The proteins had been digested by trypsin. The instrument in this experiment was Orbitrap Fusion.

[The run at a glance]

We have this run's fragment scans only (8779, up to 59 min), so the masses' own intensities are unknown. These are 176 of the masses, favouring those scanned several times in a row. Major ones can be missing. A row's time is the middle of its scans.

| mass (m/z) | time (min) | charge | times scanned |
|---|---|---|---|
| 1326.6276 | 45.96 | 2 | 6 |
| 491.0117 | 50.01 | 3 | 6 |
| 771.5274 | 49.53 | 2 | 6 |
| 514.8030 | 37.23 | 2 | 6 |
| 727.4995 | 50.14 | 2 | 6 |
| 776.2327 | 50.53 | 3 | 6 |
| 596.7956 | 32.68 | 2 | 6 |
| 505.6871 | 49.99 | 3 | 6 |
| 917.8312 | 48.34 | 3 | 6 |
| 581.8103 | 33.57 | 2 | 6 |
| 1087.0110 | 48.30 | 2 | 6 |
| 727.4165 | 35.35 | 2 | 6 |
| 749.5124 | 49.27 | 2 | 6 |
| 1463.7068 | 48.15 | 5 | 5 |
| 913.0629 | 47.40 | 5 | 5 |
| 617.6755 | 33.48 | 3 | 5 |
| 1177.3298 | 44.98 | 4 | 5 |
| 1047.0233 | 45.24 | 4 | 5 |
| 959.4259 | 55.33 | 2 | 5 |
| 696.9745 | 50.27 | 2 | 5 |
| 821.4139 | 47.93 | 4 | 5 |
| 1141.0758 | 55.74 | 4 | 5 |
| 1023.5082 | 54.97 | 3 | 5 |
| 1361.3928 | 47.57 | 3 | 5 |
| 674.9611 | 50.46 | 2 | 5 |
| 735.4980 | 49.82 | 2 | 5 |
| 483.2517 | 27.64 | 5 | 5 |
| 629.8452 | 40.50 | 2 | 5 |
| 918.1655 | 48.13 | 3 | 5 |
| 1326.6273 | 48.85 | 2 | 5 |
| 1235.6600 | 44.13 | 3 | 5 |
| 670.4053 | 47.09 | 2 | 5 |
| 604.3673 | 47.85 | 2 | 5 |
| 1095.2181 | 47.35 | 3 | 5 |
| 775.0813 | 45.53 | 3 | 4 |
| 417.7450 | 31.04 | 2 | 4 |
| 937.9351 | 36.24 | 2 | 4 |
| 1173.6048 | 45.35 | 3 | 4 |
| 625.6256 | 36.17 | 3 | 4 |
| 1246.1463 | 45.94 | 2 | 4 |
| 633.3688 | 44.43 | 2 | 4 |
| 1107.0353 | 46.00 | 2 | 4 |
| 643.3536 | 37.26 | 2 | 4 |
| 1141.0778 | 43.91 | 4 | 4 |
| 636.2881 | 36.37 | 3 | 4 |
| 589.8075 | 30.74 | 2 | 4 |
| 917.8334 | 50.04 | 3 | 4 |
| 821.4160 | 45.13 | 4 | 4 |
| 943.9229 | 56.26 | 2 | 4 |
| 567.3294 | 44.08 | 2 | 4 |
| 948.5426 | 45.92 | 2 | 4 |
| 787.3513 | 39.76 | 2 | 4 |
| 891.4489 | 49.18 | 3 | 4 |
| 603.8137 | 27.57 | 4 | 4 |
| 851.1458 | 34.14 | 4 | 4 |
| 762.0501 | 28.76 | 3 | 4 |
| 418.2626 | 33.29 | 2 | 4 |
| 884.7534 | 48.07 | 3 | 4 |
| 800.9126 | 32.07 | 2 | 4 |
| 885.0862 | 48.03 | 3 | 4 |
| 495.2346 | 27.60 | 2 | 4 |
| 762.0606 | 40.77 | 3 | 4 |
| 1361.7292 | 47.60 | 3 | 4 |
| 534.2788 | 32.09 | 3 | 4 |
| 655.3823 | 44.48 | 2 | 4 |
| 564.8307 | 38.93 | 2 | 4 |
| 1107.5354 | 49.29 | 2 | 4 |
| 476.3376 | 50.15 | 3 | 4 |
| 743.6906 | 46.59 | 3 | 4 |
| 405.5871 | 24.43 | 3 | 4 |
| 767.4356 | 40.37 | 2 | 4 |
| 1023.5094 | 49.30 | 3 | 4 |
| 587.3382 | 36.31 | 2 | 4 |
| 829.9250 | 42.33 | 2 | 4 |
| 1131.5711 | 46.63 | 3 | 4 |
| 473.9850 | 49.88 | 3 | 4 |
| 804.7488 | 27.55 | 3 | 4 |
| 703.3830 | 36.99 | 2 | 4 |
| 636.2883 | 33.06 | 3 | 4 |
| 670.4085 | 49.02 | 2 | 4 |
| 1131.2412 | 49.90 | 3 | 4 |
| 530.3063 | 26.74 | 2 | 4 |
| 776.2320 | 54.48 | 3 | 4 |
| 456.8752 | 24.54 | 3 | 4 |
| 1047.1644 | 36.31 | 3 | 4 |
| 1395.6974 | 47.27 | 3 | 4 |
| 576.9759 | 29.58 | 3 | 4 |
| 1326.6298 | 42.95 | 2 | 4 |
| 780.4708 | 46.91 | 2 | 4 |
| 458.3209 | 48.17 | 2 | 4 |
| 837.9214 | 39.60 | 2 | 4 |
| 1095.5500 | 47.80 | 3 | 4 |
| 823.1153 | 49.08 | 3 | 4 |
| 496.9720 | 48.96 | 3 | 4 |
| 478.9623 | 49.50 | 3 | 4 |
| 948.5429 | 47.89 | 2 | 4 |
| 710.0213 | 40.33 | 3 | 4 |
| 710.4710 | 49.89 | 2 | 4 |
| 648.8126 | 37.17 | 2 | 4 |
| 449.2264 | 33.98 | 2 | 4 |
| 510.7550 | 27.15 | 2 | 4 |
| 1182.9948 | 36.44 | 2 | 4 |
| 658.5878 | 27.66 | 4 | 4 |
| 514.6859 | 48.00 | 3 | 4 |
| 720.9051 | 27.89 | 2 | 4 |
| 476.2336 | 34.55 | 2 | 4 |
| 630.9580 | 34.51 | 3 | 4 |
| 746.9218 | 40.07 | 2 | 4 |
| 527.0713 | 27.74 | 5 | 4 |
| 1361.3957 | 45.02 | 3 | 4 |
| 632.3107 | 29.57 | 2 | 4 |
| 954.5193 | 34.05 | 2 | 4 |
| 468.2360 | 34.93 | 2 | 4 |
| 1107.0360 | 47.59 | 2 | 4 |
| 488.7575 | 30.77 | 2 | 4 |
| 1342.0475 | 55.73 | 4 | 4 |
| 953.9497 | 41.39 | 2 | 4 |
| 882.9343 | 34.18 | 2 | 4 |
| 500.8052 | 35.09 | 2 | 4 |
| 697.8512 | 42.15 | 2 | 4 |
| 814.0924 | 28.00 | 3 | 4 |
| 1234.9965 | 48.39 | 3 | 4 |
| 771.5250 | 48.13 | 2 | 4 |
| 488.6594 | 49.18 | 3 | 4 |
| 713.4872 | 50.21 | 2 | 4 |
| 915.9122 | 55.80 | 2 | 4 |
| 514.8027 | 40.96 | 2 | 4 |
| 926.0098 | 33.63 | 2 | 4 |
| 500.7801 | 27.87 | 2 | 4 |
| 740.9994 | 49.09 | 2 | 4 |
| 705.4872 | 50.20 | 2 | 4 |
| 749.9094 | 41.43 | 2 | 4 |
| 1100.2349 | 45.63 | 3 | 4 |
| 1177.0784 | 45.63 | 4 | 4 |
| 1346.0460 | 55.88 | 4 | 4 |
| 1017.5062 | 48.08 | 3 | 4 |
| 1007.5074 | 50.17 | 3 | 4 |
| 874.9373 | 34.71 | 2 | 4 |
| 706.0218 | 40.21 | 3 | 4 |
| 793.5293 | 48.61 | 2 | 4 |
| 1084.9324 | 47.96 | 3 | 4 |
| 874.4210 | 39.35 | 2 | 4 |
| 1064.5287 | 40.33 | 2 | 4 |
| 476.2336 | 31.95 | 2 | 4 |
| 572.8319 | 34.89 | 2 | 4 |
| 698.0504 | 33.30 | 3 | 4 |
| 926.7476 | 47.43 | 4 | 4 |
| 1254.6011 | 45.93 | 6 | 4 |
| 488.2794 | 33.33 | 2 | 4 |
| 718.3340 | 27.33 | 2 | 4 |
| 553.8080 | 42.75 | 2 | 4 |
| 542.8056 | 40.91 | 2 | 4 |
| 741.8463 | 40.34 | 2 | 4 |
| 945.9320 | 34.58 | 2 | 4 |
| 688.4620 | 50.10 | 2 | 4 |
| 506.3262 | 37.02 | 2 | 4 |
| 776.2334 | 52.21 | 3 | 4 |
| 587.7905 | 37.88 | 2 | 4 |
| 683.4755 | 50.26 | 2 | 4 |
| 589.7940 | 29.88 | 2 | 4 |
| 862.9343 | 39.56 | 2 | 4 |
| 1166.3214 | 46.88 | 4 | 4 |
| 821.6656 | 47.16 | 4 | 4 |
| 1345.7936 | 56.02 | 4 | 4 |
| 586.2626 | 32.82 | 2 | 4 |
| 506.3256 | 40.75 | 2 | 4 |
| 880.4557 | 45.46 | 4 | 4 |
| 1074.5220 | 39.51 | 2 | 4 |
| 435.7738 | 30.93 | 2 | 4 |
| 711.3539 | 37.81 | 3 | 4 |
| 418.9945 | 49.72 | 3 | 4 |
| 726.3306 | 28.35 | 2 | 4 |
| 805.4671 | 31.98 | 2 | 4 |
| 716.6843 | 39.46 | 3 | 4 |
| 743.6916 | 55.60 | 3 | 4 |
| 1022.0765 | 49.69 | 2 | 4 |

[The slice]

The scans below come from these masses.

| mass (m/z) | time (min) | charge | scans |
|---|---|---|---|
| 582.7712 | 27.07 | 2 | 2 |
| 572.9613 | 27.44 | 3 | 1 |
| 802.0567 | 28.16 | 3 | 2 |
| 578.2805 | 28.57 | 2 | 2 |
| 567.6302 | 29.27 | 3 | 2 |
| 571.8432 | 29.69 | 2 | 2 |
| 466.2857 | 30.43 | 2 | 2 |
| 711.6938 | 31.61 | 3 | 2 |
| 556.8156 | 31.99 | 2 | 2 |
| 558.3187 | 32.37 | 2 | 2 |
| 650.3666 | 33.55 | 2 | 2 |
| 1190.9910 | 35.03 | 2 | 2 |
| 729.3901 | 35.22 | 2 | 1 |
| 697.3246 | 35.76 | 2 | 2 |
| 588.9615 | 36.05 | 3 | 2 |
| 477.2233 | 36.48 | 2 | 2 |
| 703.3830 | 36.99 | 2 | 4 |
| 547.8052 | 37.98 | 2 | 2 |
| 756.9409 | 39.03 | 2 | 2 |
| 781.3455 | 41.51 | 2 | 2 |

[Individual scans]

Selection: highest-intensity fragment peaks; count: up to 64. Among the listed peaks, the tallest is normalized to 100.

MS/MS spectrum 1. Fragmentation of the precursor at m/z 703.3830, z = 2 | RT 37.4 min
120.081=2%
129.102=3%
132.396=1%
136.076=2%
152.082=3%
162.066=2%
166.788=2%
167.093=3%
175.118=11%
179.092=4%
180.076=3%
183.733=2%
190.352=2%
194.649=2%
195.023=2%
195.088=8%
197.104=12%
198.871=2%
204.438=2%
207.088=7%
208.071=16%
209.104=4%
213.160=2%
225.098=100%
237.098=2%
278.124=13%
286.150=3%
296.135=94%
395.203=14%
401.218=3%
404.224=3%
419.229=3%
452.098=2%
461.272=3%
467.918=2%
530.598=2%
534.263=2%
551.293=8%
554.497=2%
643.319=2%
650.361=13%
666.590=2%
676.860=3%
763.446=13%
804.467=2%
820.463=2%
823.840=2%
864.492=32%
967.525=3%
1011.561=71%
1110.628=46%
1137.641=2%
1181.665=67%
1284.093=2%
Putative peptide: SHAVFTIVFTQR (confidence 99%)
Peaks accounted for:
175.118 → y1
404.224 → y3
551.293 → y4
650.361 → y5
763.446 → y6
864.492 → y7
1011.561 → y8
1110.628 → y9
1181.665 → y10
225.098 → b2
296.135 → b3
395.203 → b4
643.319 → b6
286.150 → y2-NH3
534.263 → y4-NH3
207.088 → b2-H2O
278.124 → b3-H2O
419.229 → b8-H2O++
197.104 → a2
209.104 → internal HA
213.160 → internal IV
461.272 → internal VFTI
120.081 → immonium F

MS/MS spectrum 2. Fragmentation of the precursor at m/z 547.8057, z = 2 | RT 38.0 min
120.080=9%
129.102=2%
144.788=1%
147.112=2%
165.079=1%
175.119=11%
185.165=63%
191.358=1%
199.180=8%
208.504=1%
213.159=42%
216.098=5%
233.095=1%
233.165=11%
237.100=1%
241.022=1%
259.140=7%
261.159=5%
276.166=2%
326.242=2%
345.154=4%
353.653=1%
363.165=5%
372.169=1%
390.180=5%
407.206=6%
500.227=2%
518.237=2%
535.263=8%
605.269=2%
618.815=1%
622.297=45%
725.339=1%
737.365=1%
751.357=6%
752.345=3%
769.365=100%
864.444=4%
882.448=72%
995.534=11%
Putative peptide: VLIFSQMTR (confidence 99%)
Peaks accounted for:
175.119 → y1
276.166 → y2
407.206 → y3
535.263 → y4
622.297 → y5
769.365 → y6
882.448 → y7
995.534 → y8
213.159 → b2
326.242 → b3
259.140 → y2-NH3
390.180 → y3-NH3
518.237 → y4-NH3
605.269 → y5-NH3
751.357 → y6-H2O
752.345 → y6-NH3
864.444 → y7-H2O
185.165 → a2
216.098 → internal SQ
233.095 → internal MT
233.165 → internal IF-CO
261.159 → internal IF
345.154 → internal FSQ-H2O
363.165 → internal FSQ
120.080 → immonium F

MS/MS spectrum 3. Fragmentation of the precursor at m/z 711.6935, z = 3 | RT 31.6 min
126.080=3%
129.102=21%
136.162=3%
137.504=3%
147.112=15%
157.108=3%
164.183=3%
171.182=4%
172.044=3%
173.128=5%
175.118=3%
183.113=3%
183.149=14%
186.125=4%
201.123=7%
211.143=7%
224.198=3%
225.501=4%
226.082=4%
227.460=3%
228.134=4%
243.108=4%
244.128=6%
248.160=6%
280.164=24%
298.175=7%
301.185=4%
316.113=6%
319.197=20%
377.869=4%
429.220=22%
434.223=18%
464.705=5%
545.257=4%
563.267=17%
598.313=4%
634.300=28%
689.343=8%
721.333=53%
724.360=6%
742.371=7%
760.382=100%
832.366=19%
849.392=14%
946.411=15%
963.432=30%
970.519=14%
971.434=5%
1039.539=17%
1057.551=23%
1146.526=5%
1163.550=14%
Putative peptide: KDLSSTGAPLSLNQSAEDATK (confidence 99%)
Peaks accounted for:
147.112 → y1
248.160 → y2
319.197 → y3
434.223 → y4
563.267 → y5
634.300 → y6
721.333 → y7
849.392 → y8
963.432 → y9
1163.550 → y11
244.128 → b2
689.343 → b7
760.382 → b8
429.220 → b9++
970.519 → b10
1057.551 → b11
129.102 → y1-H2O
301.185 → y3-H2O
545.257 → y5-H2O
832.366 → y8-NH3
946.411 → y9-NH3
1146.526 → y11-NH3
742.371 → b8-H2O
1039.539 → b11-H2O
173.128 → internal LS-CO
183.113 → internal LS-H2O
183.149 → internal PL-CO
201.123 → internal LS
211.143 → internal PL
228.134 → internal LN
243.108 → internal NQ
280.164 → internal PLS-H2O
298.175 → internal PLS
316.113 → internal AED

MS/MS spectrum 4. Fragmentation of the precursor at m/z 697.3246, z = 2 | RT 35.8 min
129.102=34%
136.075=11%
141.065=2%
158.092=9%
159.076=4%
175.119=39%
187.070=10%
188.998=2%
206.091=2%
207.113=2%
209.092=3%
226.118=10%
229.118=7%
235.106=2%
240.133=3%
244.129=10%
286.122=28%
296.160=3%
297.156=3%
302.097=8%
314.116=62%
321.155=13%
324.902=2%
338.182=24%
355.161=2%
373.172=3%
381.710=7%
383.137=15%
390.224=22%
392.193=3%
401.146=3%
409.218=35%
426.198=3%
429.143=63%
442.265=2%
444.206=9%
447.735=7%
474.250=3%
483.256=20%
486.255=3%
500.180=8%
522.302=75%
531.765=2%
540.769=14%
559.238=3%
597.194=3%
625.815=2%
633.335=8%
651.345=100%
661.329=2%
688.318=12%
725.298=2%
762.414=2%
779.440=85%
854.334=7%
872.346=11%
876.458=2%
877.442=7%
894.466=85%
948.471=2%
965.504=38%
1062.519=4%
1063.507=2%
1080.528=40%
Putative peptide: C[Pyro-carbamidomethyl]GLDADKELAYR (confidence 90%)
Peaks accounted for:
175.119 → y1
338.182 → y2
409.218 → y3
522.302 → y4
651.345 → y5
779.440 → y6
390.224 → y6++
894.466 → y7
447.735 → y7++
965.504 → y8
483.256 → y8++
1080.528 → y9
540.769 → y9++
625.815 → y11++
314.116 → b3
429.143 → b4
500.180 → b5
872.346 → b8
158.092 → y1-NH3
321.155 → y2-NH3
392.193 → y3-NH3
633.335 → y5-H2O
762.414 → y6-NH3
381.710 → y6-NH3++
876.458 → y7-H2O
877.442 → y7-NH3
948.471 → y8-NH3
474.250 → y8-H2O++
1062.519 → y9-H2O
1063.507 → y9-NH3
531.765 → y9-H2O++
597.194 → b6-H2O
854.334 → b8-H2O
286.122 → a3
401.146 → a4
688.318 → parent-H2O++
159.076 → internal DA-CO
187.070 → internal DA
207.113 → internal AY-CO
229.118 → internal LD
235.106 → internal AY
244.129 → internal DK
302.097 → internal DAD
355.161 → internal DKE-H2O
373.172 → internal DKE
442.265 → internal KELA
444.206 → internal ADKE
486.255 → internal DKEL
136.075 → immonium Y

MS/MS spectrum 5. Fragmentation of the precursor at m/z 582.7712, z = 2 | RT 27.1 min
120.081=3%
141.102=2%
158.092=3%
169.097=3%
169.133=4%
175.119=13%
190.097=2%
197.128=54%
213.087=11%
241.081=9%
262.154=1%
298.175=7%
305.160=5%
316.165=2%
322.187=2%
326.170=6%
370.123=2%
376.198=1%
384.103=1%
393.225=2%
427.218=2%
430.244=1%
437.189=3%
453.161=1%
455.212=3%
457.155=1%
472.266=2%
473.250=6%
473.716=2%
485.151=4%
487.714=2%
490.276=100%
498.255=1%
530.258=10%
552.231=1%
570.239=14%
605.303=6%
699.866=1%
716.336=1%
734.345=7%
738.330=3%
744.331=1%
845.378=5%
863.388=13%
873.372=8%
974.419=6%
Putative peptide: none found

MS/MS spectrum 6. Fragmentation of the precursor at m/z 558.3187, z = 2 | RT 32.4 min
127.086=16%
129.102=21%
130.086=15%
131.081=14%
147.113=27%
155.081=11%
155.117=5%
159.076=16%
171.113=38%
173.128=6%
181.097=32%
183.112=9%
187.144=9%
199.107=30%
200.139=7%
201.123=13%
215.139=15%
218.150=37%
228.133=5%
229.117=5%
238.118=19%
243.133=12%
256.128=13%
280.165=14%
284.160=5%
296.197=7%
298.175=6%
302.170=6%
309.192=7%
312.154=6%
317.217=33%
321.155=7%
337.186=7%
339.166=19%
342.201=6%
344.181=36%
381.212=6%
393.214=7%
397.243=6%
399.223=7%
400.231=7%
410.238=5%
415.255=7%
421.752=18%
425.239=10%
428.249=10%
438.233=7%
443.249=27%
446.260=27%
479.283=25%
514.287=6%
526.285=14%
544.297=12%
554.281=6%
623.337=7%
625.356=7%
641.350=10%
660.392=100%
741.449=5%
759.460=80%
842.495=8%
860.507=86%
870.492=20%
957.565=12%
Putative peptide: TGPTVTLEVAK (confidence 99%)
Peaks accounted for:
147.113 → y1
218.150 → y2
317.217 → y3
446.260 → y4
660.392 → y6
759.460 → y7
860.507 → y8
957.565 → y9
479.283 → y9++
159.076 → b2
256.128 → b3
129.102 → y1-H2O
130.086 → y1-NH3
200.139 → y2-H2O
201.123 → y2-NH3
428.249 → y4-H2O
741.449 → y7-H2O
842.495 → y8-H2O
421.752 → y8-H2O++
238.118 → b3-H2O
339.166 → b4-H2O
438.233 → b5-H2O
131.081 → a2
228.133 → a3
127.086 → internal GP-CO
155.081 → internal GP
171.113 → internal VA
181.097 → internal PT-H2O
187.144 → internal TL-CO
199.107 → internal PT
215.139 → internal TL
229.117 → internal EV
243.133 → internal LE
280.165 → internal PTV-H2O
284.160 → internal TVT-H2O
298.175 → internal PTV
302.170 → internal TVT
342.201 → internal LEV
344.181 → internal TLE
399.223 → internal PTVT
415.255 → internal TVTL
443.249 → internal VTLE
641.350 → internal PTVTLE

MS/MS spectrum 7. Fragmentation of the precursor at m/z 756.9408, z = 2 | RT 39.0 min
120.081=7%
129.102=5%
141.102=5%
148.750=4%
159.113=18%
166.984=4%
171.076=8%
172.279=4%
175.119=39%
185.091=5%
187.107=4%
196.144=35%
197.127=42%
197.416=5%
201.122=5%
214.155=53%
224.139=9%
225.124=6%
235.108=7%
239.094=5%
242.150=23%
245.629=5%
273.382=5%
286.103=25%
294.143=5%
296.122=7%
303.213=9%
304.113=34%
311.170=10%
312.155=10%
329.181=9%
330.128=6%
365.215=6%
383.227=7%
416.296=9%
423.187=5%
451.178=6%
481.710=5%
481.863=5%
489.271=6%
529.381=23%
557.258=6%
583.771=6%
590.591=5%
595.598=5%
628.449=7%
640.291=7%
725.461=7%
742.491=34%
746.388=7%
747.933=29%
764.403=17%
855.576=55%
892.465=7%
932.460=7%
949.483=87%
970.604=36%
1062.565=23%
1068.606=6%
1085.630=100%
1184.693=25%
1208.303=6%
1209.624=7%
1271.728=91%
Putative peptide: QLSVDDLNVLIKR (confidence 99%)
Peaks accounted for:
175.119 → y1
303.213 → y2
416.296 → y3
529.381 → y4
628.449 → y5
742.491 → y6
855.576 → y7
970.604 → y8
1085.630 → y9
1184.693 → y10
1271.728 → y11
242.150 → b2
329.181 → b3
725.461 → y6-NH3
1068.606 → y9-NH3
224.139 → b2-H2O
225.124 → b2-NH3
311.170 → b3-H2O
312.155 → b3-NH3
640.291 → b6-H2O
214.155 → a2
747.933 → parent-H2O++
159.113 → internal SV-CO
187.107 → internal SV
201.122 → internal LS
330.128 → internal VDD

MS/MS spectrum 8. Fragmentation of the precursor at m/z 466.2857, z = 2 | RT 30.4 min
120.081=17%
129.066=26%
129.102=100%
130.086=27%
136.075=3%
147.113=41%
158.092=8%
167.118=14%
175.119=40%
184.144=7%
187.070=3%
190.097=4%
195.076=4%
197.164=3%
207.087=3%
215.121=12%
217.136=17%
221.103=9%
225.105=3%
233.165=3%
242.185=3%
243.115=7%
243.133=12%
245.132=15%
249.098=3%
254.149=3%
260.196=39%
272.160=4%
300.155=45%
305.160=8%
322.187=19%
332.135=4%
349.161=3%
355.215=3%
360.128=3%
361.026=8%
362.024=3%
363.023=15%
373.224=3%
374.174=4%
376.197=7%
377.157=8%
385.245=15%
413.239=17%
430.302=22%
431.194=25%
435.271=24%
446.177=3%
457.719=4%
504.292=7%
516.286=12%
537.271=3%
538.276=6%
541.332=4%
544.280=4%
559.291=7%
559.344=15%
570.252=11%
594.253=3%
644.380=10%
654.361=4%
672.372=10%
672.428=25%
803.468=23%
Putative peptide: KMIEGILK (confidence 99%)
Peaks accounted for:
147.113 → y1
260.196 → y2
430.302 → y4
559.344 → y5
672.428 → y6
803.468 → y7
373.224 → b3
559.291 → b5
672.372 → b6
129.102 → y1-H2O
130.086 → y1-NH3
242.185 → y2-H2O
541.332 → y5-H2O
243.115 → b2-NH3
355.215 → b3-H2O
654.361 → b6-H2O
644.380 → a6
300.155 → internal IEG
374.174 → internal MIE
413.239 → internal IEGI
431.194 → internal MIEG

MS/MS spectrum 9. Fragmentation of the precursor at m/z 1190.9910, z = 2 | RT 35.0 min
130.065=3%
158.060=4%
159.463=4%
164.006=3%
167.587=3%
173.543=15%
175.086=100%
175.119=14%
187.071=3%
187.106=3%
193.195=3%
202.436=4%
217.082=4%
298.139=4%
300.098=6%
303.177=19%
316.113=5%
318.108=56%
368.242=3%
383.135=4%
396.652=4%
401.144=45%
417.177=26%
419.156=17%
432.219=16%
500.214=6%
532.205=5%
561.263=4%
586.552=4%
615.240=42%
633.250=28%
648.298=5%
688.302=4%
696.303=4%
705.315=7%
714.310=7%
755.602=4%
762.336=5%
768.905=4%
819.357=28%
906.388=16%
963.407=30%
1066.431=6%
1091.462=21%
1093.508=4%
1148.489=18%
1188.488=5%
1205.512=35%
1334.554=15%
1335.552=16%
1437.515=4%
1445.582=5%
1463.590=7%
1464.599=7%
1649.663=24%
Putative peptide: DVW[Oxidation]DTVGEEEGGGAGSGGGSEEGAR (confidence 70%) or something else (confidence 30%)
Peaks accounted for:
175.119 → y1
303.177 → y3
432.219 → y4
561.263 → y5
648.298 → y6
705.315 → y7
762.336 → y8
819.357 → y9
906.388 → y10
963.407 → y11
1091.462 → y13
1148.489 → y14
1205.512 → y15
1334.554 → y16
1463.590 → y17
1649.663 → y19
417.177 → b3
532.205 → b4
633.250 → b5
1188.488 → y15-NH3
1445.582 → y17-H2O
615.240 → b5-H2O
714.310 → b6-H2O
187.106 → a2
187.071 → internal GE
217.082 → internal DT
316.113 → internal GEE
318.108 → internal W[Oxidation]D
401.144 → internal W[Oxidation]DT-H2O
419.156 → internal W[Oxidation]DT
1335.552 → y16 iso1
1464.599 → y17 iso1

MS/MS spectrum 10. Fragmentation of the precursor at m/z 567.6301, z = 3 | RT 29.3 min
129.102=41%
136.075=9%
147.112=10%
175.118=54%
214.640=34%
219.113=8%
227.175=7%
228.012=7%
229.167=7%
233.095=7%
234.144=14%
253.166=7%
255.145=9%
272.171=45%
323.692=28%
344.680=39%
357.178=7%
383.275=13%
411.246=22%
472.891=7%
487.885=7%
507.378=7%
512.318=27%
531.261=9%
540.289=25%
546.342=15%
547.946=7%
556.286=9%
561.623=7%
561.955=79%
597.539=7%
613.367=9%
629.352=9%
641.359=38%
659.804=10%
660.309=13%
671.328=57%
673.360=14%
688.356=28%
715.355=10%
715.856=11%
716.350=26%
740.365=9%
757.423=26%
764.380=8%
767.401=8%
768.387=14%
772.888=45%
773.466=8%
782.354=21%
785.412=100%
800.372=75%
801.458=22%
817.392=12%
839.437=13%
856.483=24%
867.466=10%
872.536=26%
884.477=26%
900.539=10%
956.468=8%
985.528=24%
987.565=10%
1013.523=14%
Putative peptide: RLLEESGVEMERPR (confidence 99%)
Peaks accounted for:
175.118 → y1
272.171 → y2
214.640 → y3++
688.356 → y5
344.680 → y5++
817.392 → y6
659.804 → y11++
716.350 → y12++
772.888 → y13++
383.275 → b3
512.318 → b4
641.359 → b5
785.412 → b7
884.477 → b8
1013.523 → b9
715.355 → b12++
255.145 → y2-NH3
411.246 → y3-NH3
540.289 → y4-NH3
671.328 → y5-NH3
800.372 → y6-NH3
764.380 → y13-NH3++
253.166 → b2-NH3
767.401 → b7-H2O
768.387 → b7-NH3
613.367 → a5
757.423 → a7
856.483 → a8
985.528 → a9
561.623 → parent-H2O+++
561.955 → parent-NH3+++
227.175 → internal LL
660.309 → y11++ iso1
715.856 → b12++ iso1

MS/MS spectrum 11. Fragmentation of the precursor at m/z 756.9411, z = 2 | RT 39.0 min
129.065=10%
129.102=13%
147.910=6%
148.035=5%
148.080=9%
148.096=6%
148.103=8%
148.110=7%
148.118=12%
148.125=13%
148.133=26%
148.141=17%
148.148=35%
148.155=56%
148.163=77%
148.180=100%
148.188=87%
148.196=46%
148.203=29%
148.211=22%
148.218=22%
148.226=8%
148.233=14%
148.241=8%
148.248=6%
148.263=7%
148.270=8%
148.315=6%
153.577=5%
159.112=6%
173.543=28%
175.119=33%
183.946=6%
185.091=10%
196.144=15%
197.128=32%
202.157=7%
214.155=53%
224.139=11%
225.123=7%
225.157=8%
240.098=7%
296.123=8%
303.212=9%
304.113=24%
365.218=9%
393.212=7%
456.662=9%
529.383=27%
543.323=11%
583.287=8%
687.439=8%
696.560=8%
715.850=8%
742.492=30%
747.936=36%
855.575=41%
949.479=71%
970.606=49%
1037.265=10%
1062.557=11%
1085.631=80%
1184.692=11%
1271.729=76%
Same precursor as scan 7 and at about the same time. The peaks in common include scan 7's y2, y4, y6, y7, y8, y9, y10 and y11.
Putative peptide: QLSVDDLNVLIKR (confidence 99%)
Peaks accounted for:
175.119 → y1
303.212 → y2
529.383 → y4
742.492 → y6
855.575 → y7
970.606 → y8
1085.631 → y9
543.323 → y9++
1184.692 → y10
1271.729 → y11
224.139 → b2-H2O
225.123 → b2-NH3
214.155 → a2
747.936 → parent-H2O++

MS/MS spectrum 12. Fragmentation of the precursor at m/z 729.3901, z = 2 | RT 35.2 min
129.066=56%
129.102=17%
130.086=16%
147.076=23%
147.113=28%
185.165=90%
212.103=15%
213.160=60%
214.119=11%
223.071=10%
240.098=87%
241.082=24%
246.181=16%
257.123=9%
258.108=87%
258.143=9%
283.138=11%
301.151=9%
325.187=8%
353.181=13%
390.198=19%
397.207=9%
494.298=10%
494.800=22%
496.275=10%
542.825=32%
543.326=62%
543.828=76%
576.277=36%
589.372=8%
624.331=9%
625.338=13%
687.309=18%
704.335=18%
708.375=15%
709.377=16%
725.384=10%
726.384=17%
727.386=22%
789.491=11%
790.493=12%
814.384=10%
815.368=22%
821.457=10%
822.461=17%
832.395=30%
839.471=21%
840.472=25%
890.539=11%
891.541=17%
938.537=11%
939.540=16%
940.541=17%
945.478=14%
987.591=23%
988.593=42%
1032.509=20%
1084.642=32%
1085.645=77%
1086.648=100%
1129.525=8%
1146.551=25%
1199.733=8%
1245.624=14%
Putative peptide: LVVNSIQQWNEK (confidence 99%)
Peaks accounted for:
147.113 → y1
390.198 → y3
576.277 → y4
704.335 → y5
832.395 → y6
945.478 → y7
1032.509 → y8
1146.551 → y9
1245.624 → y10
213.160 → b2
129.102 → y1-H2O
130.086 → y1-NH3
258.143 → y2-H2O
687.309 → y5-NH3
814.384 → y6-H2O
815.368 → y6-NH3
1129.525 → y9-NH3
496.275 → b5-NH3
185.165 → a2
283.138 → internal VNS-H2O
301.151 → internal VNS

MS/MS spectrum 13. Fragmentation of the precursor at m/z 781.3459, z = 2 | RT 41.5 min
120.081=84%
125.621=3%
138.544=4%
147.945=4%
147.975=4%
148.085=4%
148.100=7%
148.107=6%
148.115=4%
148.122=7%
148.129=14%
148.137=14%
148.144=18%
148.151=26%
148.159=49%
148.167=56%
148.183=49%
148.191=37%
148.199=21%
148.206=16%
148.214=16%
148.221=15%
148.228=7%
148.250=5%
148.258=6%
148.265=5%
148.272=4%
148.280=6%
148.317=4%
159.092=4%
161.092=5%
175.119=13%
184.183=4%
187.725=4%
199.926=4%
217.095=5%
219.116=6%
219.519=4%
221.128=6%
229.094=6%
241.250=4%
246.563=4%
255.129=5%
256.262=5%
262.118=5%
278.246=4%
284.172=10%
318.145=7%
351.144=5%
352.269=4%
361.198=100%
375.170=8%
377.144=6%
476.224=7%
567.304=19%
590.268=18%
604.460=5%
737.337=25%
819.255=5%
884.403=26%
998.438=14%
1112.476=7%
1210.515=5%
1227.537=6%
Putative peptide: STFNNNFFNDWR (confidence 99%)
Peaks accounted for:
175.119 → y1
361.198 → y2
476.224 → y3
590.268 → y4
737.337 → y5
884.403 → y6
998.438 → y7
1112.476 → y8
318.145 → b3-H2O
161.092 → a2
377.144 → internal FND
120.081 → immonium F
159.092 → immonium W

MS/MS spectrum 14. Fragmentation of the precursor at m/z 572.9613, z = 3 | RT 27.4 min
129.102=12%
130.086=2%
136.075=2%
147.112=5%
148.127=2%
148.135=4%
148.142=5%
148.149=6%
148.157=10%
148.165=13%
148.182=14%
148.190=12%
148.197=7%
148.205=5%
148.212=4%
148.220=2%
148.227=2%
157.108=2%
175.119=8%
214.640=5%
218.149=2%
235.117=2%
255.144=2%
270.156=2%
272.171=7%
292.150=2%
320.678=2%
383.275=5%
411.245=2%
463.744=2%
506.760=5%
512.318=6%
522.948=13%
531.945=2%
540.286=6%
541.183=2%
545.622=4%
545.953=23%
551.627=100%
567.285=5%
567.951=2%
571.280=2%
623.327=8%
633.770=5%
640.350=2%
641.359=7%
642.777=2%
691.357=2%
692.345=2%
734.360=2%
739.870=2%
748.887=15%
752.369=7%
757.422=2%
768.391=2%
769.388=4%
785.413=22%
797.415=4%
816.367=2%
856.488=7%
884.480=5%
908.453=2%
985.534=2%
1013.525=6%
Against scan 10, this peptide measures about 15.99 Da heavier. Shared peaks include scan 10's b4, b5, b7, b8, b9, y1, y2 and y3++.
Putative peptide: RLLEESGVEM[Oxidation]ERPR (confidence 99%)
Peaks accounted for:
175.119 → y1
272.171 → y2
214.640 → y3++
383.275 → b3
512.318 → b4
641.359 → b5
785.413 → b7
884.480 → b8
1013.525 → b9
157.108 → y1-H2O
255.144 → y2-NH3
411.245 → y3-NH3
540.286 → y4-NH3
270.156 → y4-H2O++
640.350 → y5-CH4SO
816.367 → y6-NH3
768.391 → b7-NH3
757.422 → a7
856.488 → a8
985.534 → a9
551.627 → parent-CH4SO+++
567.285 → parent-NH3+++

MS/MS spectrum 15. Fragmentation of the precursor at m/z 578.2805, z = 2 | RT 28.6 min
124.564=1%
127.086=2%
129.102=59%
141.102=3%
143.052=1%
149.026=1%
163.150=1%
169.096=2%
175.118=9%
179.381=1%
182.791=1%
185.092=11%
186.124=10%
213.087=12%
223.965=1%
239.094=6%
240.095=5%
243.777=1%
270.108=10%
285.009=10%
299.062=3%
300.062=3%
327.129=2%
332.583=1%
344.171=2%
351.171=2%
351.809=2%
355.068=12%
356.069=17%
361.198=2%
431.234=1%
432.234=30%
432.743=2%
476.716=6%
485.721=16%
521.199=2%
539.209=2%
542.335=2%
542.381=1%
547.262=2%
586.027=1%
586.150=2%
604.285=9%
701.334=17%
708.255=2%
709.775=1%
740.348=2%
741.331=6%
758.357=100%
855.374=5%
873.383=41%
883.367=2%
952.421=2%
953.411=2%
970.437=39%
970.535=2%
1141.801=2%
Putative peptide: GKPDGPGDAWR (confidence 99%)
Peaks accounted for:
175.118 → y1
361.198 → y2
432.234 → y3
547.262 → y4
604.285 → y5
701.334 → y6
351.171 → y6++
758.357 → y7
873.383 → y8
970.437 → y9
485.721 → y9++
186.124 → b2
344.171 → y2-NH3
740.348 → y7-H2O
741.331 → y7-NH3
855.374 → y8-H2O
952.421 → y9-H2O
953.411 → y9-NH3
476.716 → y9-H2O++
169.096 → b2-NH3
185.092 → internal PD-CO
213.087 → internal PD
270.108 → internal PDG
327.129 → internal DGPG
539.209 → internal PDGPGD

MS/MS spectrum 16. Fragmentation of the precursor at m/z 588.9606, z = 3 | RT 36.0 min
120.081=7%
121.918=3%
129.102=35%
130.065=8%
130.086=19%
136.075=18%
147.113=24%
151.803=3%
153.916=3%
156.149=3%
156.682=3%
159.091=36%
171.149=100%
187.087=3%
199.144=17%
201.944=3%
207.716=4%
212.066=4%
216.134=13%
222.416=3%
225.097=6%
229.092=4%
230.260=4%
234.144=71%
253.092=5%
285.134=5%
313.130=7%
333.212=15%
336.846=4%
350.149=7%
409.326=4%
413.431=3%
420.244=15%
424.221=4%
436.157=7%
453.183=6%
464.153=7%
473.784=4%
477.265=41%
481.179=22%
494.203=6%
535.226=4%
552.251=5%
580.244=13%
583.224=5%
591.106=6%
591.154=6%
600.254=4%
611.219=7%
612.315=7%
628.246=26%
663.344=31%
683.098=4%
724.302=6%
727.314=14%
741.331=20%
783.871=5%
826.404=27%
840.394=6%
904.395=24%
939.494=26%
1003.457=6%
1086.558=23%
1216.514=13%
Putative peptide: VVNNDHFLYWGSVSK (confidence 99%)
Peaks accounted for:
147.113 → y1
234.144 → y2
333.212 → y3
420.244 → y4
477.265 → y5
663.344 → y6
826.404 → y7
939.494 → y8
1086.558 → y9
612.315 → y10++
783.871 → y13++
199.144 → b2
129.102 → y1-H2O
130.086 → y1-NH3
216.134 → y2-H2O
171.149 → a2
225.097 → internal DH-CO
229.092 → internal NN
253.092 → internal DH
285.134 → internal HF
350.149 → internal YW
424.221 → internal FLY
481.179 → internal NNDH
494.203 → internal YWGS
120.081 → immonium F
136.075 → immonium Y
159.091 → immonium W

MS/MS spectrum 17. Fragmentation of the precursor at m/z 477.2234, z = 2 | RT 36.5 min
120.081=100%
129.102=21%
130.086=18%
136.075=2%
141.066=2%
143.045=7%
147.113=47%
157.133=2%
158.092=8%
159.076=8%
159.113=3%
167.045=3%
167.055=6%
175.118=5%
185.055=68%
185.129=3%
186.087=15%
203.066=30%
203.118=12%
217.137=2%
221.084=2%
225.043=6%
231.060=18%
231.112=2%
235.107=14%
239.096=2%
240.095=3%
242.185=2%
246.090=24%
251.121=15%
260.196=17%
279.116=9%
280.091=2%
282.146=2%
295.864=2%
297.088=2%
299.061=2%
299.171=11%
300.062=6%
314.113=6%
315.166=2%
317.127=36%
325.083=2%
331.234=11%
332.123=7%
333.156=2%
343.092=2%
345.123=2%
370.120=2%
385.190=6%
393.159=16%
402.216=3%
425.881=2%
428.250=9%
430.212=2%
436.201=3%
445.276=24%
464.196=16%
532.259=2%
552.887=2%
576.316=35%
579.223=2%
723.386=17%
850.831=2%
Putative peptide: DDFMNAIK (confidence 99%)
Peaks accounted for:
147.113 → y1
260.196 → y2
331.234 → y3
445.276 → y4
576.316 → y5
723.386 → y6
231.060 → b2
129.102 → y1-H2O
130.086 → y1-NH3
242.185 → y2-H2O
428.250 → y4-NH3
203.066 → a2
157.133 → internal AI-CO
158.092 → internal NA-CO
185.129 → internal AI
186.087 → internal NA
246.090 → internal MN
251.121 → internal FM-CO
279.116 → internal FM
299.171 → internal NAI
317.127 → internal MNA
393.159 → internal FMN
430.212 → internal MNAI
464.196 → internal FMNA
120.081 → immonium F

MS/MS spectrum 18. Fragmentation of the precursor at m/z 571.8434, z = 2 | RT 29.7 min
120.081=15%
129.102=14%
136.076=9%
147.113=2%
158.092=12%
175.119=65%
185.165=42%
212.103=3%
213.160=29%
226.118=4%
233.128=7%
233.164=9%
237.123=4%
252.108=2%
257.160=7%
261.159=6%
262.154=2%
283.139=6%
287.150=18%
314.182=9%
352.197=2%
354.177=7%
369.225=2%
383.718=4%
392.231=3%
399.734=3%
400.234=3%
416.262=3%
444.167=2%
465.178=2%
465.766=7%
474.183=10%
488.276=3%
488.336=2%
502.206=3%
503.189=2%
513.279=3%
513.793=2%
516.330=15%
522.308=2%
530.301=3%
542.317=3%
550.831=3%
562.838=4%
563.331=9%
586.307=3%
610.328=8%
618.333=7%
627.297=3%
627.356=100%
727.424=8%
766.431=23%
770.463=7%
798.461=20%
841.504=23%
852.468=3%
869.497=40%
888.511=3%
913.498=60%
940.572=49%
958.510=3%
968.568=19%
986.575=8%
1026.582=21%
Putative peptide: VLFRPNAAVR (confidence 99%)
Peaks accounted for:
175.119 → y1
416.262 → y4
530.301 → y5
627.356 → y6
314.182 → y6++
392.231 → y7++
465.766 → y8++
522.308 → y9++
213.160 → b2
516.330 → b4
727.424 → b6
798.461 → b7
399.734 → b7++
869.497 → b8
968.568 → b9
158.092 → y1-NH3
257.160 → y2-NH3
513.279 → y5-NH3
610.328 → y6-NH3
766.431 → y7-NH3
383.718 → y7-NH3++
913.498 → y8-NH3
1026.582 → y9-NH3
513.793 → y9-NH3++
852.468 → b8-NH3
185.165 → a2
488.336 → a4
770.463 → a7
841.504 → a8
940.572 → a9
562.838 → parent-H2O++
563.331 → parent-NH3++
212.103 → internal PN
233.164 → internal LF-CO
261.159 → internal LF
283.139 → internal PNA
354.177 → internal PNAA
120.081 → immonium F

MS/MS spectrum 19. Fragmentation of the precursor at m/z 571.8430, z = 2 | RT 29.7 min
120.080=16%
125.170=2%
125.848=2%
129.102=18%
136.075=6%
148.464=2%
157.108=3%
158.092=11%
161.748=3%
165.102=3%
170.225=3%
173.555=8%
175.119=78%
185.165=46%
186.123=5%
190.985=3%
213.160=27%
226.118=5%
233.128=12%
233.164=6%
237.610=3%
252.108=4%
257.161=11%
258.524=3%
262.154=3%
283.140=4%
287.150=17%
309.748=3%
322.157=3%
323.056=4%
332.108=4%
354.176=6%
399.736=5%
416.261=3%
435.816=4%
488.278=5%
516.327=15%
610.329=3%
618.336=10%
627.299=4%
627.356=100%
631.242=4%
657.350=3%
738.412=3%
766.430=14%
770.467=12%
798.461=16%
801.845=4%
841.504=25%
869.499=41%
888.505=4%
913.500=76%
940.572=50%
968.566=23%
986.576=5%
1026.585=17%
Same precursor as scan 18 and at about the same time. Shared peaks include scan 18's b4, b7, b7++, b8, b9, y1, y4 and y6.
Putative peptide: VLFRPNAAVR (confidence 99%)
Peaks accounted for:
175.119 → y1
416.261 → y4
627.356 → y6
213.160 → b2
516.327 → b4
798.461 → b7
399.736 → b7++
869.499 → b8
968.566 → b9
157.108 → y1-H2O
158.092 → y1-NH3
257.161 → y2-NH3
610.329 → y6-NH3
766.430 → y7-NH3
913.500 → y8-NH3
1026.585 → y9-NH3
185.165 → a2
770.467 → a7
841.504 → a8
940.572 → a9
283.140 → internal PNA
354.176 → internal PNAA
120.080 → immonium F

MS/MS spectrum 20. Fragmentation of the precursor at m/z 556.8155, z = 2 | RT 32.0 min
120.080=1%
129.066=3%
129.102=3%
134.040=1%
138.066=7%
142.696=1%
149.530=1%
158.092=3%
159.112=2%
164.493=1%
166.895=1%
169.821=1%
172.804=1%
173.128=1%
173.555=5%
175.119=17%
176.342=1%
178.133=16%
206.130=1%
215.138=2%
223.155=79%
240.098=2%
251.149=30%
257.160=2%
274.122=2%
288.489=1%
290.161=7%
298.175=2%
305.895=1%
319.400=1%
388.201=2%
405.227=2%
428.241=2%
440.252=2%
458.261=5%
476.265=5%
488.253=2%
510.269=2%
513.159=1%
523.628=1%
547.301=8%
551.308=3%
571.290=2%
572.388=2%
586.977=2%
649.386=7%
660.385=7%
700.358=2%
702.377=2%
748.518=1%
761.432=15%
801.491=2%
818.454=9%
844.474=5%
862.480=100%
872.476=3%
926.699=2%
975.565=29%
Putative peptide: HITTLAAMVR (confidence 99%)
Peaks accounted for:
175.119 → y1
405.227 → y3
476.265 → y4
547.301 → y5
660.385 → y6
761.432 → y7
862.480 → y8
975.565 → y9
251.149 → b2
158.092 → y1-NH3
257.160 → y2-NH3
388.201 → y3-NH3
844.474 → y8-H2O
223.155 → a2
215.138 → internal IT
274.122 → internal AAM

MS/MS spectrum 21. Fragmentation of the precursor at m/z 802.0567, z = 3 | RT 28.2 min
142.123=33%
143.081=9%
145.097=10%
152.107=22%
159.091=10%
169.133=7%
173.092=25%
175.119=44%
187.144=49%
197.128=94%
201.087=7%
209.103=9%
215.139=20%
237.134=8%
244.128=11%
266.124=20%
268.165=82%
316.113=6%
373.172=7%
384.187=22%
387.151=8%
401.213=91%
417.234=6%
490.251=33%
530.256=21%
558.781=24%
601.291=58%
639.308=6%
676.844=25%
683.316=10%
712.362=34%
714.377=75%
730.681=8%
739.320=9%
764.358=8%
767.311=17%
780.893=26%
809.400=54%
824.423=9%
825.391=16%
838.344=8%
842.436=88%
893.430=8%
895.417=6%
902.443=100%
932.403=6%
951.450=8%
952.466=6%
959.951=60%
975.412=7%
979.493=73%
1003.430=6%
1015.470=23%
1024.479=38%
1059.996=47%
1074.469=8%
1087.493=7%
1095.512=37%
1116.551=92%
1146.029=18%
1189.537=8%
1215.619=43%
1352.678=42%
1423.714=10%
Putative peptide: LTAAEDWGHAHVHHQLAEPER (confidence 99%)
Peaks accounted for:
175.119 → y1
401.213 → y3
530.256 → y4
714.377 → y6
842.436 → y7
979.493 → y8
490.251 → y8++
1116.551 → y9
558.781 → y9++
1215.619 → y10
1352.678 → y11
676.844 → y11++
1423.714 → y12
712.362 → y12++
780.893 → y13++
809.400 → y14++
959.951 → y16++
1024.479 → y17++
1059.996 → y18++
1095.512 → y19++
730.681 → y19+++
1146.029 → y20++
764.358 → y20+++
215.139 → b2
1189.537 → b11
902.443 → b16++
384.187 → y3-NH3
824.423 → y7-H2O
951.450 → y16-NH3++
1015.470 → y17-H2O++
197.128 → b2-H2O
268.165 → b3-H2O
893.430 → b16-H2O++
187.144 → a2
143.081 → internal AA
145.097 → internal TA-CO
173.092 → internal TA
201.087 → internal AE
209.103 → internal HA
237.134 → internal HV
244.128 → internal TAA
266.124 → internal HQ
316.113 → internal AED
373.172 → internal TAAE
387.151 → internal AAED
159.091 → immonium W

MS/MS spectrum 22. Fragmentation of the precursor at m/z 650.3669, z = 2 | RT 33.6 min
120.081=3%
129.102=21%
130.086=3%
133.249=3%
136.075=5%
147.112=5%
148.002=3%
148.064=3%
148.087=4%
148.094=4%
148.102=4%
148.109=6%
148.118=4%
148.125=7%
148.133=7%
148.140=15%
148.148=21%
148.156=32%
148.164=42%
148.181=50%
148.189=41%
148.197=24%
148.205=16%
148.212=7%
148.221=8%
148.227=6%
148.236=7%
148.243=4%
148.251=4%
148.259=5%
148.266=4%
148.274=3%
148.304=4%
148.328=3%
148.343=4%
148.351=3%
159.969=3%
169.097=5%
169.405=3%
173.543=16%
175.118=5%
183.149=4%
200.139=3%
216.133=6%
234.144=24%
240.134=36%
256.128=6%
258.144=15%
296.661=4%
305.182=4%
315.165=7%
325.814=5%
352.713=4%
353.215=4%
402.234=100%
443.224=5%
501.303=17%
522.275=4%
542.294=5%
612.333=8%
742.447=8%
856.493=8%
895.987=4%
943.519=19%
Putative peptide: GSIVSNIQVPASK (confidence 99%)
Peaks accounted for:
147.112 → y1
234.144 → y2
305.182 → y3
402.234 → y4
501.303 → y5
742.447 → y7
856.493 → y8
943.519 → y9
258.144 → b3
129.102 → y1-H2O
130.086 → y1-NH3
216.133 → y2-H2O
612.333 → y6-NH3
240.134 → b3-H2O
256.128 → internal PAS
315.165 → internal SNI
443.224 → internal SNIQ

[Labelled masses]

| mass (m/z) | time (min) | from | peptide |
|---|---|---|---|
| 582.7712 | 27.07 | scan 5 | no label |
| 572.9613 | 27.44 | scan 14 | RLLEESGVEM[Oxidation]ERPR |
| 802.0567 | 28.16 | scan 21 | LTAAEDWGHAHVHHQLAEPER |
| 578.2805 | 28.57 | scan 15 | GKPDGPGDAWR |
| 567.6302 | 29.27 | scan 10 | RLLEESGVEMERPR |
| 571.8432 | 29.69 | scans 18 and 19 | VLFRPNAAVR |
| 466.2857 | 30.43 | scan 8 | KMIEGILK |
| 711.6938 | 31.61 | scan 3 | KDLSSTGAPLSLNQSAEDATK |
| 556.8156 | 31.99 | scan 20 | HITTLAAMVR |
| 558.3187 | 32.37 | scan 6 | TGPTVTLEVAK |
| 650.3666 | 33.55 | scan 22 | GSIVSNIQVPASK |
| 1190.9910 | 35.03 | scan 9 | DVW[Oxidation]DTVGEEEGGGAGSGGGSEEGAR (uncertain) |
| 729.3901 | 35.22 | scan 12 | LVVNSIQQWNEK |
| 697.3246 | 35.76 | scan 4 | C[Pyro-carbamidomethyl]GLDADKELAYR |
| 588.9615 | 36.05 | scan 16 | VVNNDHFLYWGSVSK |
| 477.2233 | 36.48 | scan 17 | DDFMNAIK |
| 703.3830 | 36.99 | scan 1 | SHAVFTIVFTQR |
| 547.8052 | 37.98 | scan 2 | VLIFSQMTR |
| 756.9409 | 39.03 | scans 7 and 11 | QLSVDDLNVLIKR |
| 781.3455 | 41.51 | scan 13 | STFNNNFFNDWR |